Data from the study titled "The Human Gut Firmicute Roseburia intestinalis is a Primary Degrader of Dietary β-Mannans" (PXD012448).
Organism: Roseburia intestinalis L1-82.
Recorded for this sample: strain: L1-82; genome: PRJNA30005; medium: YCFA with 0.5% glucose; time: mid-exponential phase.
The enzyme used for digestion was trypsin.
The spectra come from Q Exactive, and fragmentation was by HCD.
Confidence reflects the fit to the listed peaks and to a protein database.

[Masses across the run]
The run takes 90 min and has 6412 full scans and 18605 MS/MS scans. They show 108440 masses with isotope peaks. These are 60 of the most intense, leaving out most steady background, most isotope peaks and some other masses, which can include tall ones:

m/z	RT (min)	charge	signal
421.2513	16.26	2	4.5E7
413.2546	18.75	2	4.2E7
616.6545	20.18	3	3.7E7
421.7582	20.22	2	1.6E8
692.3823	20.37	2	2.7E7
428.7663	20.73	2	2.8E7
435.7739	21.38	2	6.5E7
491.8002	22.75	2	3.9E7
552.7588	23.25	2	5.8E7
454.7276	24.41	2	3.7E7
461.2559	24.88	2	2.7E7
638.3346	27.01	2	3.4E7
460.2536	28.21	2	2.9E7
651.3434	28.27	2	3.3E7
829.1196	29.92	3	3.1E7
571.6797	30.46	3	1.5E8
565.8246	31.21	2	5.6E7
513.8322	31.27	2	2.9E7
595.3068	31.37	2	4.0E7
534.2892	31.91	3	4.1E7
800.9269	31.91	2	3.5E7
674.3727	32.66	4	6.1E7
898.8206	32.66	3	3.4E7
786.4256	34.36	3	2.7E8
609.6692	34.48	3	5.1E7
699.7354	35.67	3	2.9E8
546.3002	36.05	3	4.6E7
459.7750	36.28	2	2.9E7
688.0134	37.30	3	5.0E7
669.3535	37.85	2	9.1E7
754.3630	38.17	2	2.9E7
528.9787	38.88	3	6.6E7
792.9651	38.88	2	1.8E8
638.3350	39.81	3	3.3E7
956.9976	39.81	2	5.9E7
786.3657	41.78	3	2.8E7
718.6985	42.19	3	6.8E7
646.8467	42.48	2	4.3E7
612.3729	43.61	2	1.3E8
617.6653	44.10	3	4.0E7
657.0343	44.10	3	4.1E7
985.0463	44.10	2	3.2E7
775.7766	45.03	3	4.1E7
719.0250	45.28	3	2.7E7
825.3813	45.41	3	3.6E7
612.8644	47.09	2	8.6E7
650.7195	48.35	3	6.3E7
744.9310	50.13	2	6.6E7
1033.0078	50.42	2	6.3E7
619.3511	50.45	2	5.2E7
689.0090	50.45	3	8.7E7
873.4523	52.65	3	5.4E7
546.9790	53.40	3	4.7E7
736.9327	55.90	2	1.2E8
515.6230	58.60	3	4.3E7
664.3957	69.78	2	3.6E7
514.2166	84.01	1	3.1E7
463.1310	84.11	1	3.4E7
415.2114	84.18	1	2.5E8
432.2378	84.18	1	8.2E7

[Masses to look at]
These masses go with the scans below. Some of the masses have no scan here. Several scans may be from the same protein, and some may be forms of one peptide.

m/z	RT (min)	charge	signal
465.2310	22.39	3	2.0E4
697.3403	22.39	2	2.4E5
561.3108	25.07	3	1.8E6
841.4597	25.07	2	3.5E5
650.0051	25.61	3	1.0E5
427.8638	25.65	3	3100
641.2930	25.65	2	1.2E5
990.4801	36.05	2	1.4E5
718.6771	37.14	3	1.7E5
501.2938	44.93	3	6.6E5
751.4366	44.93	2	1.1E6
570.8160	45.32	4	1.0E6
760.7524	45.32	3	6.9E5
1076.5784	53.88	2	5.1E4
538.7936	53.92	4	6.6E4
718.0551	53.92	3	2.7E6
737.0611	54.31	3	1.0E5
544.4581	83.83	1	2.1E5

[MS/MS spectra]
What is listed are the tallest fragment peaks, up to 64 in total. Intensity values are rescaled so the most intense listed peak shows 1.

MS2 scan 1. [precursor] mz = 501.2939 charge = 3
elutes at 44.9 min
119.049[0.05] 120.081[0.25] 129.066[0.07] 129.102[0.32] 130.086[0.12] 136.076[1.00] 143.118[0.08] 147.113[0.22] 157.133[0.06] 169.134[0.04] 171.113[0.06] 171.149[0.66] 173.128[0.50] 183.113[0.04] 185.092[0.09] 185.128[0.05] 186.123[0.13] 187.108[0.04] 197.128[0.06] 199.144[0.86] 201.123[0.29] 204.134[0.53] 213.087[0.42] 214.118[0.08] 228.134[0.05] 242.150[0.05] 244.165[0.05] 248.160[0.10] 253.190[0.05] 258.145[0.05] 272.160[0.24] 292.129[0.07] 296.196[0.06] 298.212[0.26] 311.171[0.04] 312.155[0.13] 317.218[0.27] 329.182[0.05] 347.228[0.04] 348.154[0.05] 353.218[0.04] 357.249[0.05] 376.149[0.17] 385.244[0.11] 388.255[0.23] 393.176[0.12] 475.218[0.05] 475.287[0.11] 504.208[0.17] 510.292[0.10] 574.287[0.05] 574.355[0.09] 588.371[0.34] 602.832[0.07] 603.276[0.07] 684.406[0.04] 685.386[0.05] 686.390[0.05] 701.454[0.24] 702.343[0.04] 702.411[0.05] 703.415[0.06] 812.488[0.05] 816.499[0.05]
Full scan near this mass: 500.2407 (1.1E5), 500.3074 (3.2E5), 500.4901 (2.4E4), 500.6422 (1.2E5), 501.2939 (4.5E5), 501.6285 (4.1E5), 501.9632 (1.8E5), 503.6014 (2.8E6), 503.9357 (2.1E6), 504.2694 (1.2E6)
Interpretation: VVVPDYQLSLAIGK
How sure: 99%
Protein: Transcription termination/antitermination protein NusA (nusA, C7GDL0)
Fragment assignments: y1-H2O 129.102 | y1-NH3 130.086 | immonium Y 136.076 | int IG-CO 143.118 | y1 147.113 | int LA-CO 157.133 | int VP-CO 169.134 | int IG 171.113 | a2 171.149 | int PD-CO 185.092 | int LA 185.128 | y2-H2O 186.123 | y2-NH3 187.108 | int VP 197.128 | b2 199.144 | y2 204.134 | int PD 213.087 | int QL 242.150 | int SLA 272.160 | int YQ 292.129 | int VVP 296.196 | b3 298.212 | int QLS-H2O 311.171 | int VPD 312.155 | y3 317.218 | int QLS 329.182 | int PDY 376.149 | int LSLA 385.244 | y4 388.255 | int VPDY 475.218 | int PDYQ 504.208 | b5 510.292 | y6 588.371 | y11 2+ 602.832 | y7 701.454 | y8-NH3 812.488
Looks chimeric with: TVGLVNVLQVGAVTK (3+, m/z 499.97): b2 201.123 | y2 248.160 | b3 258.145 | y3 347.228 | y5 475.287 | y6 574.355 | y7 702.411

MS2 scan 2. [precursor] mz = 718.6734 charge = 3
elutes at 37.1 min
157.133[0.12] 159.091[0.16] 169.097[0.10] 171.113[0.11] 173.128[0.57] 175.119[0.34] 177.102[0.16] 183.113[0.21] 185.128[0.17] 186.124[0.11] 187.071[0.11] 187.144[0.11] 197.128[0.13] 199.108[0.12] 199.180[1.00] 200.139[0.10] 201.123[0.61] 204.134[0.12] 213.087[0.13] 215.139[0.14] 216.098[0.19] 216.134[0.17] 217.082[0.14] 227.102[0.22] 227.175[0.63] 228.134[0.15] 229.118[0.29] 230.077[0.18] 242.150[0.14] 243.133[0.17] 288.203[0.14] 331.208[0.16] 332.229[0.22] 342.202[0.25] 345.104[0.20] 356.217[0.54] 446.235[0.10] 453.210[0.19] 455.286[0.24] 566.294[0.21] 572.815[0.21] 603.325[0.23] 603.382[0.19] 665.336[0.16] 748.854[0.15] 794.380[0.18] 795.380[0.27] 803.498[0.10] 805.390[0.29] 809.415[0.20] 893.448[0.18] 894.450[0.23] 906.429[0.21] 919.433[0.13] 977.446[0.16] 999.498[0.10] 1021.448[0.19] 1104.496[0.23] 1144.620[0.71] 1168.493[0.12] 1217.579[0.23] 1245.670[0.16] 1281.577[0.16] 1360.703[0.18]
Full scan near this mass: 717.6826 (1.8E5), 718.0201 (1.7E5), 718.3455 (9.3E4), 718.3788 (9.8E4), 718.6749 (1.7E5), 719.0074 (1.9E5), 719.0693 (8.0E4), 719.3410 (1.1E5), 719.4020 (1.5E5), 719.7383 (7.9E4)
Interpretation: VTNDDLSKLM[Oxidation]DTSDEWIR
How sure: 99%
Protein: Beta-ketoacyl-[acyl-carrier-protein] synthase III (fabHA, C7G5K6)
Fragment assignments: immonium W 159.091 | a2 173.128 | y1 175.119 | b2-H2O 183.113 | b2 201.123 | y2 288.203 | int NDD 345.104 | y4 603.325 | y12 2+ 748.854 | y6 805.390 | y7 906.429 | y16 2+ 977.446 | y9-CH4SO 1104.496 | y9 1168.493 | y10-CH4SO 1217.579 | y10 1281.577

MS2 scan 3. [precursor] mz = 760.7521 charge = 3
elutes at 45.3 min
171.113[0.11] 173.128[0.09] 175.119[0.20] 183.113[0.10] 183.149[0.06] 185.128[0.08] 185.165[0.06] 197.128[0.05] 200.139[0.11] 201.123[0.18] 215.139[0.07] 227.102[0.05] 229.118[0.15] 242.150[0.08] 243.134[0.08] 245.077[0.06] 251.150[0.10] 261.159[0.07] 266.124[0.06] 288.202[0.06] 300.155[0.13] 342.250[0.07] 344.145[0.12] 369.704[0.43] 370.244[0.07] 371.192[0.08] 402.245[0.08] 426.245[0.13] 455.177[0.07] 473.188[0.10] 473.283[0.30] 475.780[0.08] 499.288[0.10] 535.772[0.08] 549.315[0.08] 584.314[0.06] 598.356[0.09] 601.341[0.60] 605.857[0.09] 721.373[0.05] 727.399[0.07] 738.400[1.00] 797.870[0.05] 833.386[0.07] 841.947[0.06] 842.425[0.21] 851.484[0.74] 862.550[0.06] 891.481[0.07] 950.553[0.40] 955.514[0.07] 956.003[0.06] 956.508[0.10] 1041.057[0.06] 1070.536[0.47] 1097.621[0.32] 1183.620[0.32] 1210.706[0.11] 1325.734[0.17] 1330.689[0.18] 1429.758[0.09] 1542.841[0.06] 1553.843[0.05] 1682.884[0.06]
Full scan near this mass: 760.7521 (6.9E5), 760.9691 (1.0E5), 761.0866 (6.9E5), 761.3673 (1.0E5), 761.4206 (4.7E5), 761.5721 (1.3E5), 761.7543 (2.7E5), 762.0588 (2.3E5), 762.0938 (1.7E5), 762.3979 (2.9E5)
Interpretation: KAGLEVEDIDLFVLHQANLR
How sure: 99%
Protein: Beta-ketoacyl-[acyl-carrier-protein] synthase III (fabHA, C7G5K6)
Fragment assignments: int GL 171.113 | y1 175.119 | b2-NH3 183.113 | b2 200.139 | int EV-CO 201.123 | int LE-CO 215.139 | int EV 229.118 | int AGL 242.150 | int LE 243.134 | int ED 245.077 | int LH 251.150 | int LF 261.159 | int HQ 266.124 | y2 288.202 | int GLE 300.155 | a4 342.250 | int VED 344.145 | y6 2+ 369.704 | b4 370.244 | int AGLE 371.192 | y3 402.245 | y7 2+ 426.245 | int EVED 473.188 | y4 473.283 | y8 2+ 475.780 | b5 499.288 | b10 2+ 535.772 | y9 2+ 549.315 | y5-NH3 584.314 | b6 598.356 | y5 601.341 | y10 2+ 605.857 | y6-NH3 721.373 | b7 727.399 | y6 738.400 | y14 2+ 841.947 | b8 842.425 | y7 851.484 | y15 2+ 891.481 | y8 950.553 | b9 955.514 | y16 2+ 956.003 | y16 2+ M+1 956.508 | y18 2+ 1041.057 | b10 1070.536 | y9 1097.621 | b11 1183.620 | y10 1210.706 | y11 1325.734 | b12 1330.689 | b13 1429.758 | b14 1542.841 | y13 1553.843 | y14 1682.884

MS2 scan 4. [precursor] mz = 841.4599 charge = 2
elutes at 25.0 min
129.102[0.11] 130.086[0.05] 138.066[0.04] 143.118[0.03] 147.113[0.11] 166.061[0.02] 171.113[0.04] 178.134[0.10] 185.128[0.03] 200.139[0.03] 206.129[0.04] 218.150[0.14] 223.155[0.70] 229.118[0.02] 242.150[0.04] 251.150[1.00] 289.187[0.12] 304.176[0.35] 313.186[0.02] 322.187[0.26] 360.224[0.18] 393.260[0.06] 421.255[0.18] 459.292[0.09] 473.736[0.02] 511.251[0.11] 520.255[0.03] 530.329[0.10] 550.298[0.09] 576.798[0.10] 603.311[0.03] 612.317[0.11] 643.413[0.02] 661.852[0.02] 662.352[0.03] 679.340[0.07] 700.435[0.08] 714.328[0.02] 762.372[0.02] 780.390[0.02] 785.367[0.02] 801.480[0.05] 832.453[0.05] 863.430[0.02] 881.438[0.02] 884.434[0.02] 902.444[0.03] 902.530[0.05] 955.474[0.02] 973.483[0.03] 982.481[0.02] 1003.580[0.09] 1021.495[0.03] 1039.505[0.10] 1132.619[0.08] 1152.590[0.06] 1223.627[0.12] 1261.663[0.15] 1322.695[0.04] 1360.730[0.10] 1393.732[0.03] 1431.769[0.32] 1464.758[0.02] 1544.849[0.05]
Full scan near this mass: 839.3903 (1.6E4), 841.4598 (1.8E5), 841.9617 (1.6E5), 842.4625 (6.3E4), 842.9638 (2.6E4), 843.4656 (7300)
Interpretation: HLAVEETTTGLAVAAAK
How sure: 99%
Protein: Beta-ketoacyl-[acyl-carrier-protein] synthase III (fabHA, C7G5K6)
Fragment assignments: y1-H2O 129.102 | y1-NH3 130.086 | int AV-CO 143.118 | y1 147.113 | int AV 171.113 | int LA 185.128 | y2-H2O 200.139 | y2 218.150 | a2 223.155 | int VE 229.118 | int GLA 242.150 | b2 251.150 | y3 289.187 | b3-H2O 304.176 | int AVAA 313.186 | b3 322.187 | y4 360.224 | a4 393.260 | b4 421.255 | y5 459.292 | b10-H2O 2+ 511.251 | b10 2+ 520.255 | y6 530.329 | b5 550.298 | b11 2+ 576.798 | b12-H2O 2+ 603.311 | b12 2+ 612.317 | y7 643.413 | b13 2+ 661.852 | b13 2+ M+1 662.352 | b6 679.340 | y8 700.435 | b7-H2O 762.372 | b7 780.390 | y9 801.480 | prec-H2O 2+ 832.453 | b8-H2O 863.430 | b8 881.438 | y10 902.530 | b9 982.481 | y11 1003.580 | b10-H2O 1021.495 | b10 1039.505 | y12 1132.619 | b11 1152.590 | b12 1223.627 | y13 1261.663 | b13 1322.695 | y14 1360.730 | b14 1393.732 | y15 1431.769 | b15 1464.758 | y16 1544.849

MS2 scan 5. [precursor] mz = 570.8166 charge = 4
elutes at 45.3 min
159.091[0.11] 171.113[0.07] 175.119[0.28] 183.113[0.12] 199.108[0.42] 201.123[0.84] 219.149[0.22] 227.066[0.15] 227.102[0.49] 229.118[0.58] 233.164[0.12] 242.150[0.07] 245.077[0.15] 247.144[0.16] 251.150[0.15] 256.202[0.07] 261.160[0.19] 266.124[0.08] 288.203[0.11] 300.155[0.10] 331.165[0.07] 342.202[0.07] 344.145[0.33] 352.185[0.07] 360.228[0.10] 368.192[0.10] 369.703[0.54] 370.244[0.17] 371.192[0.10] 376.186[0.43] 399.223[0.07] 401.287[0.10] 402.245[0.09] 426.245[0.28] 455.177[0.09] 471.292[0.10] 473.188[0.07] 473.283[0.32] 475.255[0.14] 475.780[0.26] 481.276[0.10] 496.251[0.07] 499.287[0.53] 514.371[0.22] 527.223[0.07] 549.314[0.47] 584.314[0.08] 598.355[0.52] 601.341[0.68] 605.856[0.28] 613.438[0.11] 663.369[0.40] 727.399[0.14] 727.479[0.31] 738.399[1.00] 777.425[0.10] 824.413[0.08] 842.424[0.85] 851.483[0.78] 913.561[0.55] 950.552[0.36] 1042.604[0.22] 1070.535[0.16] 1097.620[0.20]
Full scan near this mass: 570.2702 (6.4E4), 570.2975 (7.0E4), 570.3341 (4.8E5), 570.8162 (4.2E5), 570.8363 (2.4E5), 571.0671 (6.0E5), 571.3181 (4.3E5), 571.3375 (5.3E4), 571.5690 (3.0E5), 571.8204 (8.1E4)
The same neutral mass as scan 3, in a different charge state and at about the same time. The peaks in common include scan 3's y6 2+, y7, y7 2+, y8, y8 2+, y9, y9 2+ and y10 2+.
Interpretation: KAGLEVEDIDLFVLHQANLR
How sure: 99%
Protein: Beta-ketoacyl-[acyl-carrier-protein] synthase III (fabHA, C7G5K6)
Fragment assignments: int GL 171.113 | y1 175.119 | b2-NH3 183.113 | int EV-CO 201.123 | int FV-CO 219.149 | int ED-H2O 227.066 | int EV 229.118 | int LF-CO 233.164 | int AGL 242.150 | int ED 245.077 | int FV 247.144 | int LH 251.150 | int LF 261.160 | int HQ 266.124 | y2 288.203 | int GLE 300.155 | int LEV 342.202 | int VED 344.145 | int LFV 360.228 | y6 2+ 369.703 | b4 370.244 | int AGLE 371.192 | int DLF 376.186 | int GLEV 399.223 | y3 402.245 | y7 2+ 426.245 | a5 471.292 | int EVED 473.188 | y4 473.283 | int DLFV 475.255 | y8 2+ 475.780 | b5-H2O 481.276 | b5 499.287 | y9 2+ 549.314 | y5-NH3 584.314 | b6 598.355 | y5 601.341 | y10 2+ 605.856 | y11 2+ 663.369 | b7 727.399 | y6 738.399 | y13 2+ 777.425 | b8-H2O 824.413 | b8 842.424 | y7 851.483 | y8 950.552 | b10 1070.535 | y9 1097.620

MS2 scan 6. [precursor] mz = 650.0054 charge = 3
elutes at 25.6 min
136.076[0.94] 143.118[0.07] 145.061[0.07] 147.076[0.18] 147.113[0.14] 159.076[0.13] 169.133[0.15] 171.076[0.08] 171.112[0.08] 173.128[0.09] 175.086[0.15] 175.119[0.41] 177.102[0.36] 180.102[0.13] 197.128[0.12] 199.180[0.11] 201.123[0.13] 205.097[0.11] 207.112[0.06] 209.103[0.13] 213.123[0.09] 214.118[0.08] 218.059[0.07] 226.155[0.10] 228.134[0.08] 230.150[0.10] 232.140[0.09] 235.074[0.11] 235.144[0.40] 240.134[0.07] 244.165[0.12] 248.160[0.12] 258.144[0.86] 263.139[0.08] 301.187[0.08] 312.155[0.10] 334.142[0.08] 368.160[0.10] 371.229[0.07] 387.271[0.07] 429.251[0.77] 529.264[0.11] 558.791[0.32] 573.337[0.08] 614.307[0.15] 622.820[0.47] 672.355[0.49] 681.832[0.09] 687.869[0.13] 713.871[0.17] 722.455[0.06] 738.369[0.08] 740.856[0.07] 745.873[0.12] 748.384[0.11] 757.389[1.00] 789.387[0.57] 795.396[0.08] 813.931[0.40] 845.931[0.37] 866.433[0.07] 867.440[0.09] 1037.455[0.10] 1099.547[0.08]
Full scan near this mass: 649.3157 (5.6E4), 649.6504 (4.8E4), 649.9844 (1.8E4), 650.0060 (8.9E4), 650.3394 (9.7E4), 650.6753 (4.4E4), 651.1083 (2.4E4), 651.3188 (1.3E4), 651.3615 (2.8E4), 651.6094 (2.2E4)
Interpretation: SGILSM[Oxidation]VQGSDGARGEVLR
How sure: 99%
Protein: Beta-ketoacyl-[acyl-carrier-protein] synthase III (fabHA, C7G5K6)
Fragment assignments: int GI-CO 143.118 | b2 145.061 | int GI 171.112 | int LS-CO 173.128 | y1 175.119 | int LS 201.123 | int VQ 228.134 | a3 230.150 | int SM[Oxidation] 235.074 | b3-H2O 240.134 | b3 258.144 | int SM[Oxidation]V 334.142 | b4 371.229 | y3 387.271 | y8 2+ 429.251 | y11 2+ 558.791 | y5 573.337 | y12-NH3 2+ 614.307 | y12 2+ 622.820 | y13 2+ 672.355 | y14-CH4SO 2+ 713.871 | y14 2+ 745.873 | y15-CH4SO 2+ 757.389 | y15 2+ 789.387 | y16-CH4SO 2+ 813.931 | y16 2+ 845.931 | y11-NH3 1099.547

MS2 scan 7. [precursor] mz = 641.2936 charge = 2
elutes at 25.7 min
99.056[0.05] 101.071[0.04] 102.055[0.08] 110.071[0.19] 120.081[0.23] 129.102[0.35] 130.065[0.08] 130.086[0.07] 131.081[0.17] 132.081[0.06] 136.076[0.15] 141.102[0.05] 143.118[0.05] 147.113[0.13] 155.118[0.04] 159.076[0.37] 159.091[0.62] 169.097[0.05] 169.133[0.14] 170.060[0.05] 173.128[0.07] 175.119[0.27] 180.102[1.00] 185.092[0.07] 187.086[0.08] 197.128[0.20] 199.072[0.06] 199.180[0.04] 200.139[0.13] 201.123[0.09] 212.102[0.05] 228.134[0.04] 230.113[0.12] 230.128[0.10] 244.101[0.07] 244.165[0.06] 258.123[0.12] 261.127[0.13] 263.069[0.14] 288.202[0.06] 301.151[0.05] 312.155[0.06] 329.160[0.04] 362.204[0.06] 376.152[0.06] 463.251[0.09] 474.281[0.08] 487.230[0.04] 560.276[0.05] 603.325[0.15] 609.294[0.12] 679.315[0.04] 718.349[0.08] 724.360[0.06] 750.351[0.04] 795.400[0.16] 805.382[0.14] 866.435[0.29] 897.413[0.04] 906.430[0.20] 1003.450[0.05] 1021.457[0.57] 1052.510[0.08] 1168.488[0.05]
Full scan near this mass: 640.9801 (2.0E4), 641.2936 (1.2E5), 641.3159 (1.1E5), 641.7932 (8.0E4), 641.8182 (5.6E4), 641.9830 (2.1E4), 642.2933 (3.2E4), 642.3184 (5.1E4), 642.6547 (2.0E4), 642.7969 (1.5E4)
Compared with scan 2, this peptide measures about 872.43 Da lighter. Recurring here: that scan's y1, y2, y4, y6, y7 and y9.
Interpretation: LM[Oxidation]DTSDEWIR
How sure: 99%
Protein: Beta-ketoacyl-[acyl-carrier-protein] synthase III (fabHA, C7G5K6)
Fragment assignments: immonium E 102.055 | immonium W 159.091 | y1 175.119 | b2-CH4SO 197.128 | b2 261.127 | y2 288.202 | b3-CH4SO 312.155 | b3 376.152 | y3 474.281 | y4 603.325 | prec-CH4SO 2+ 609.294 | y5 718.349 | y6 805.382 | y7 906.430 | y8-H2O 1003.450 | y8 1021.457 | y9 1168.488

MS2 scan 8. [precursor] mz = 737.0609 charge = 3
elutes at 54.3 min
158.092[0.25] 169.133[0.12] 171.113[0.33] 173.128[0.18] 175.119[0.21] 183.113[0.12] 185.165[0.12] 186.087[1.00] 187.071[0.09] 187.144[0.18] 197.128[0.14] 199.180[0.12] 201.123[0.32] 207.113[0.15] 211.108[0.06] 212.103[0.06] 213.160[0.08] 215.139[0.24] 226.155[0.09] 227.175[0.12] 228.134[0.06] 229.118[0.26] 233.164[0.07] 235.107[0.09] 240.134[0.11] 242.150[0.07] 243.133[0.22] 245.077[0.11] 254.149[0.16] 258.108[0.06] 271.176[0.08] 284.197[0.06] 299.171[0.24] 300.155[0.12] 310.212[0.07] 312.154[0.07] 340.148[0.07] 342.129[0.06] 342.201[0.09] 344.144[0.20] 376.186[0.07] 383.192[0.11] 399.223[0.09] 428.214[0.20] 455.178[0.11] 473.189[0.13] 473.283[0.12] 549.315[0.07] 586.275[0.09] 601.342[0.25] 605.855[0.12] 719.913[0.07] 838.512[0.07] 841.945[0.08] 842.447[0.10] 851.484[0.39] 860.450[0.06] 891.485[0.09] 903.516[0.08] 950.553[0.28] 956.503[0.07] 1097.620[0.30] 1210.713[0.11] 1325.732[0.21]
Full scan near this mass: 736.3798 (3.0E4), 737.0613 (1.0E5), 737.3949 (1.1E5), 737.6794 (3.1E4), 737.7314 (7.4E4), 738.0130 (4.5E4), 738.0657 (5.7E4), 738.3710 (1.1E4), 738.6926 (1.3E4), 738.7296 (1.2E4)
Against scan 3, the neutral mass is about 71.07 Da lighter. Recurring here: that scan's y8, y9, y9 2+, y10, y10 2+, y11, y14 2+ and y15 2+. Moved by the same mass: that scan's b4 to 299.171 (b3 here), b5 to 428.214 (b4 here).
Interpretation: [Carbamidomethyl]-AGLEVEDIDLFVLHQANLR
How sure: 75%
Protein: Beta-ketoacyl-[acyl-carrier-protein] synthase III (fabHA, C7G5K6), if the peptide is right
Fragment assignments: a2 158.092 | int GL 171.113 | y1 175.119 | int VL-CO 185.165 | b2 186.087 | int EV-CO 201.123 | int EV-H2O 211.108 | int VL 213.160 | int LE-CO 215.139 | int NL 228.134 | int EV 229.118 | int LE 243.133 | int ED 245.077 | a3 271.176 | b3 299.171 | int GLE 300.155 | int LEV 342.201 | int VED 344.144 | int DLF 376.186 | int GLEV 399.223 | b4 428.214 | int EVED 473.189 | y4 473.283 | y9 2+ 549.315 | y5 601.342 | y10 2+ 605.855 | y12 2+ 719.913 | y14 2+ 841.945 | y14 2+ M+1 842.447 | y7 851.484 | y15 2+ 891.485 | y8 950.553 | y9 1097.620 | y10 1210.713 | y11 1325.732

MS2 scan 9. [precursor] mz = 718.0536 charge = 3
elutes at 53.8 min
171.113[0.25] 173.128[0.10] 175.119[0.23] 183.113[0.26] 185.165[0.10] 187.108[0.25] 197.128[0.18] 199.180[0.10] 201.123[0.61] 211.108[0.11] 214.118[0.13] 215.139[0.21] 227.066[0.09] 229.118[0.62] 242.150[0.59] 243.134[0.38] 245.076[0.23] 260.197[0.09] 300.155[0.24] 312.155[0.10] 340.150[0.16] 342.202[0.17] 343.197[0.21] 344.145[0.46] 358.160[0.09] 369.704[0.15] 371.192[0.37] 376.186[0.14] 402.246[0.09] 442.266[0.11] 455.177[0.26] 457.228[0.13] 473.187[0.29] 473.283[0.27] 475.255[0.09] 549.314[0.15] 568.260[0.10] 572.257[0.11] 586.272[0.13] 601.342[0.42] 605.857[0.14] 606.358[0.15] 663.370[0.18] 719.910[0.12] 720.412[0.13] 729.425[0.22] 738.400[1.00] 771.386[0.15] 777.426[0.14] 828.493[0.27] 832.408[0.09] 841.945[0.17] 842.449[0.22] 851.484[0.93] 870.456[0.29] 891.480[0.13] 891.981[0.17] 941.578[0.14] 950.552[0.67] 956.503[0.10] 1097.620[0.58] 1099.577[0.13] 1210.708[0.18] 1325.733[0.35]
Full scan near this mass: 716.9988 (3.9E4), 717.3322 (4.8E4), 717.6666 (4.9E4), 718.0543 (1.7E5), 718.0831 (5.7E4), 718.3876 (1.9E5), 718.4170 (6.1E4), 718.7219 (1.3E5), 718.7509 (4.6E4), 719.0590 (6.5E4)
Compared with scan 3, the neutral mass is about 128.10 Da lighter. Recurring here: scan 3's y8, y9, y9 2+, y10, y10 2+, y11, y14 2+ and y15 2+. Moved by the same mass: that scan's b4 to 242.150 (b3 here), b5 to 371.192 (b4 here).
Interpretation: AGLEVEDIDLFVLHQANLR
How sure: 99%
Protein: Beta-ketoacyl-[acyl-carrier-protein] synthase III (fabHA, C7G5K6)
Fragment assignments: int GL 171.113 | y1 175.119 | int EV-CO 201.123 | int EV-H2O 211.108 | int LE-CO 215.139 | int ED-H2O 227.066 | int EV 229.118 | b3 242.150 | int LE 243.134 | int ED 245.076 | int GLE 300.155 | int EVE-H2O 340.150 | int LEV 342.202 | a4 343.197 | int VED 344.145 | int EVE 358.160 | y6 2+ 369.704 | b4 371.192 | int DLF 376.186 | y3 402.246 | int VEDI 457.228 | int EVED 473.187 | y4 473.283 | int DLFV 475.255 | y9 2+ 549.314 | y5 601.342 | y10 2+ 605.857 | y10 2+ M+1 606.358 | y11 2+ 663.370 | y12 2+ 719.910 | y12 2+ M+1 720.412 | y6 738.400 | y13 2+ 777.426 | y14 2+ 841.945 | y14 2+ M+1 842.449 | y7 851.484 | y15 2+ 891.480 | y15 2+ M+1 891.981 | y8 950.552 | y9 1097.620 | y10 1210.708 | y11 1325.733
Looks chimeric with: KVEEEVGVIDILVNNAGIIK (3+, m/z 718.08): y2 260.197 | y7 729.425 | b7 771.386 | y8 828.493 | b8 870.456 | y9 941.578

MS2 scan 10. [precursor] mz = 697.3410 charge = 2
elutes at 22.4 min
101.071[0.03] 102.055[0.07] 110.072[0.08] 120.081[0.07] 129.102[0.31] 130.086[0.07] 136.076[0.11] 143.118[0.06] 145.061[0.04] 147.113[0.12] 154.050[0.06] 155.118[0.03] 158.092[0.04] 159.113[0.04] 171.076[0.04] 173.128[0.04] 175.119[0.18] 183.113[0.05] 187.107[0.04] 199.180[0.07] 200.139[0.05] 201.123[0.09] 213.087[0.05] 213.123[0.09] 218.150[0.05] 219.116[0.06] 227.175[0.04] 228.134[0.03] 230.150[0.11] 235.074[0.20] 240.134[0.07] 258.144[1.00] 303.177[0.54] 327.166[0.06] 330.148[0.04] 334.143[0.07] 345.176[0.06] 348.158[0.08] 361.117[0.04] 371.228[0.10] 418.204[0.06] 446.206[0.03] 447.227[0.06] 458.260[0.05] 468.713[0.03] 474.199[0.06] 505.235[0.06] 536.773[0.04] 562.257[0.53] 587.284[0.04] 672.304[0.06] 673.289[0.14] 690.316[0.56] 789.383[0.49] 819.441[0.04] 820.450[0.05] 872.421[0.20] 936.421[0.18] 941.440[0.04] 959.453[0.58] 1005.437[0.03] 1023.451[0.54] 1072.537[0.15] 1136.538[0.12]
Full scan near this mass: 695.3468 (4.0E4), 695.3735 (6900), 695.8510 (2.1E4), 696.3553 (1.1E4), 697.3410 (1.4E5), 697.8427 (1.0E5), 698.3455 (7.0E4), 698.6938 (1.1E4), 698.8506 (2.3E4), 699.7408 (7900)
Against scan 6, the neutral mass is about 554.33 Da lighter. Recurring here: scan 6's b2, b3, b4 and y1. Moved by the same mass, divided by the ion's charge: that scan's y14 2+ to 468.713 (y9 2+ here).
Interpretation: SGILSM[Oxidation]VQGSDGAR
How sure: 99%
Protein: Beta-ketoacyl-[acyl-carrier-protein] synthase III (fabHA, C7G5K6)
Fragment assignments: immonium Q 101.071 | b2 145.061 | y1-NH3 158.092 | int LS-CO 173.128 | y1 175.119 | int LS-H2O 183.113 | int IL-CO 199.180 | int VQ-CO 200.139 | int LS 201.123 | int IL 227.175 | int VQ 228.134 | a3 230.150 | int SM[Oxidation] 235.074 | b3-H2O 240.134 | b3 258.144 | y3 303.177 | int LSM[Oxidation]-H2O 330.148 | int SM[Oxidation]V 334.143 | int LSM[Oxidation] 348.158 | b4 371.228 | y4 418.204 | int LSM[Oxidation]V 447.227 | b5 458.260 | y9 2+ 468.713 | y5 505.235 | y6 562.257 | b6-H2O 587.284 | y7-H2O 672.304 | y7-NH3 673.289 | y7 690.316 | y8 789.383 | b9-NH3 872.421 | y9 936.421 | b10-NH3 959.453 | y10-H2O 1005.437 | y10 1023.451 | y11-CH4SO 1072.537 | y11 1136.538

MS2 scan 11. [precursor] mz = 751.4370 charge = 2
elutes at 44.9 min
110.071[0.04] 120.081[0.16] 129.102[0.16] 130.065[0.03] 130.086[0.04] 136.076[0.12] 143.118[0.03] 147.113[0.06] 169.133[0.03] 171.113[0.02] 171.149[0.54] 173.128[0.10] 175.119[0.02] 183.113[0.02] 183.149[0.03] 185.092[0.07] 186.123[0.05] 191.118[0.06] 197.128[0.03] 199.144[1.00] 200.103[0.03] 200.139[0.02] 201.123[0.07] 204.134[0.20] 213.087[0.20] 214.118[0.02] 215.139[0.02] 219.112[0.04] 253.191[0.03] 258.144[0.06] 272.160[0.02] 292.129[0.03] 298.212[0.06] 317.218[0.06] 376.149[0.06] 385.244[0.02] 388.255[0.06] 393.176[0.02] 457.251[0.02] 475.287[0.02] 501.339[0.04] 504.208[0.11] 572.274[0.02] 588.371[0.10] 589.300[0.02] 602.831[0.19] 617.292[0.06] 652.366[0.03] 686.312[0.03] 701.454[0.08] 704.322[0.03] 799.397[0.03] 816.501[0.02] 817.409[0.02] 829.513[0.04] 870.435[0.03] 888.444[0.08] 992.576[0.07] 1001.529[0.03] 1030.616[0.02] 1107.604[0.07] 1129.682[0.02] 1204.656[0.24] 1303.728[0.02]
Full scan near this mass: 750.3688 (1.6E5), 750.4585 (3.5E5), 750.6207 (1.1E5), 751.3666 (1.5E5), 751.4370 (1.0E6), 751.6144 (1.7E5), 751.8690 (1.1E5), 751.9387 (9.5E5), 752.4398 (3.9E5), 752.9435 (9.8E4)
Same neutral mass as scan 1, in a different charge state and at about the same time. The peaks in common include scan 1's b3, y1, y2, y3, y4, y6, y7 and y11 2+.
Interpretation: VVVPDYQLSLAIGK
How sure: 99%
Protein: Transcription termination/antitermination protein NusA (nusA, C7GDL0)
Fragment assignments: y1-H2O 129.102 | y1-NH3 130.086 | immonium Y 136.076 | int IG-CO 143.118 | y1 147.113 | int VP-CO 169.133 | int IG 171.113 | a2 171.149 | int LS-CO 173.128 | int LS-H2O 183.113 | int PD-CO 185.092 | y2-H2O 186.123 | int VP 197.128 | b2 199.144 | int LS 201.123 | y2 204.134 | int PD 213.087 | int SLA 272.160 | int YQ 292.129 | b3 298.212 | y3 317.218 | int PDY 376.149 | int LSLA 385.244 | y4 388.255 | y5 501.339 | int PDYQ 504.208 | y6 588.371 | y11 2+ 602.831 | int PDYQL 617.292 | y12 2+ 652.366 | y7 701.454 | int PDYQLS 704.322 | y8 829.513 | y9 992.576 | b9 1001.529 | y10 1107.604 | y11 1204.656 | y12 1303.728

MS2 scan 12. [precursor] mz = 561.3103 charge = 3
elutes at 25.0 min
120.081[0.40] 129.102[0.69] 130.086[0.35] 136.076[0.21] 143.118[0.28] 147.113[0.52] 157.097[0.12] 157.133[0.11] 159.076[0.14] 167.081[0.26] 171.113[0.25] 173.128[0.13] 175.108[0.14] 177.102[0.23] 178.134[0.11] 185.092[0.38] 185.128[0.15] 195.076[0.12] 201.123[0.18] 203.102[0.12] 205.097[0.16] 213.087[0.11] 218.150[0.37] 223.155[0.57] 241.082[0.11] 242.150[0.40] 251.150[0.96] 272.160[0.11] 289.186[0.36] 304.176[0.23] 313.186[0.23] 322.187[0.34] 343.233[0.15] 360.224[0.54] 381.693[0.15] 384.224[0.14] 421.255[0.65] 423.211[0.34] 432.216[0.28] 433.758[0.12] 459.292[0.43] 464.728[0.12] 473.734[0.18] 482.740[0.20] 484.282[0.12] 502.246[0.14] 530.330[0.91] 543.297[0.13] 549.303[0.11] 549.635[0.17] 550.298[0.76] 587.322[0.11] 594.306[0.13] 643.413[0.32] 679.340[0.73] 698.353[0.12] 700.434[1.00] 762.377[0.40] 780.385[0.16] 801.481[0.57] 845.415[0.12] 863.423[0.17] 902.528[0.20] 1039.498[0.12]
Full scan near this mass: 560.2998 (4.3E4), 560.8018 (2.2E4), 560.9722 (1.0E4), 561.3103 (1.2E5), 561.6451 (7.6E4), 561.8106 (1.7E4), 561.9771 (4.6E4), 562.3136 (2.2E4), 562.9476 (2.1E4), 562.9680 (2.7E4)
Same neutral mass as scan 4, in a different charge state and at about the same time. Shared peaks include scan 4's y3, y4, y5, y6, y7, y8, y9 and y10.
Interpretation: HLAVEETTTGLAVAAAK
How sure: 99%
Protein: Beta-ketoacyl-[acyl-carrier-protein] synthase III (fabHA, C7G5K6)
Fragment assignments: y1-H2O 129.102 | y1-NH3 130.086 | int AV-CO 143.118 | y1 147.113 | int LA-CO 157.133 | int TG 159.076 | int AV 171.113 | int TT-CO 175.108 | int TT-H2O 185.092 | int LA 185.128 | y2-NH3 201.123 | int TT 203.102 | y2 218.150 | a2 223.155 | int GLA 242.150 | b2 251.150 | y3-NH3 272.160 | y3 289.186 | b3-H2O 304.176 | int AVAA 313.186 | b3 322.187 | y4 360.224 | b7-H2O 2+ 381.693 | b4 421.255 | b8-H2O 2+ 432.216 | y5 459.292 | b9-H2O 2+ 482.740 | y6 530.330 | b5 550.298 | y7 643.413 | b6 679.340 | y8 700.434 | b7-H2O 762.377 | b7 780.385 | y9 801.481 | b8-H2O 863.423 | y10 902.528 | b10 1039.498

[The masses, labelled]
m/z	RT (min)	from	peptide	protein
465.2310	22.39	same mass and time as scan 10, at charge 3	SGILSM[Oxidation]VQGSDGAR	fabHA
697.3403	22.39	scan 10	SGILSM[Oxidation]VQGSDGAR	fabHA
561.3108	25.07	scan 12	HLAVEETTTGLAVAAAK	fabHA
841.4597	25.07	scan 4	HLAVEETTTGLAVAAAK	fabHA
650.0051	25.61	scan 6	SGILSM[Oxidation]VQGSDGARGEVLR	fabHA
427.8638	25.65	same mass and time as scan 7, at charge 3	LM[Oxidation]DTSDEWIR	fabHA
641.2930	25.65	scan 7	LM[Oxidation]DTSDEWIR	fabHA
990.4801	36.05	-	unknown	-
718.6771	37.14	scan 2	VTNDDLSKLM[Oxidation]DTSDEWIR	fabHA
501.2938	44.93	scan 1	VVVPDYQLSLAIGK	nusA
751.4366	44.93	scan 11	VVVPDYQLSLAIGK	nusA
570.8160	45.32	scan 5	KAGLEVEDIDLFVLHQANLR	fabHA
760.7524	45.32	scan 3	KAGLEVEDIDLFVLHQANLR	fabHA
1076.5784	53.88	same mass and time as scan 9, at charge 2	AGLEVEDIDLFVLHQANLR	fabHA
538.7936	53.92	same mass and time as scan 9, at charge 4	AGLEVEDIDLFVLHQANLR	fabHA
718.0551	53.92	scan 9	AGLEVEDIDLFVLHQANLR	fabHA
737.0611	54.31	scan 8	[Carbamidomethyl]-AGLEVEDIDLFVLHQANLR (uncertain)	fabHA, if the peptide is right
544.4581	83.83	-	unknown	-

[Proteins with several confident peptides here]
- Scans 2, 3, 4, 5, 6, 7, 9, 10 and 12: 7 peptides of Beta-ketoacyl-[acyl-carrier-protein] synthase III (fabHA, C7G5K6). These scans cover residues 17-34, 43-59, 184-202 and 247-266 of its 334 residues. Scan 8 may belong here too.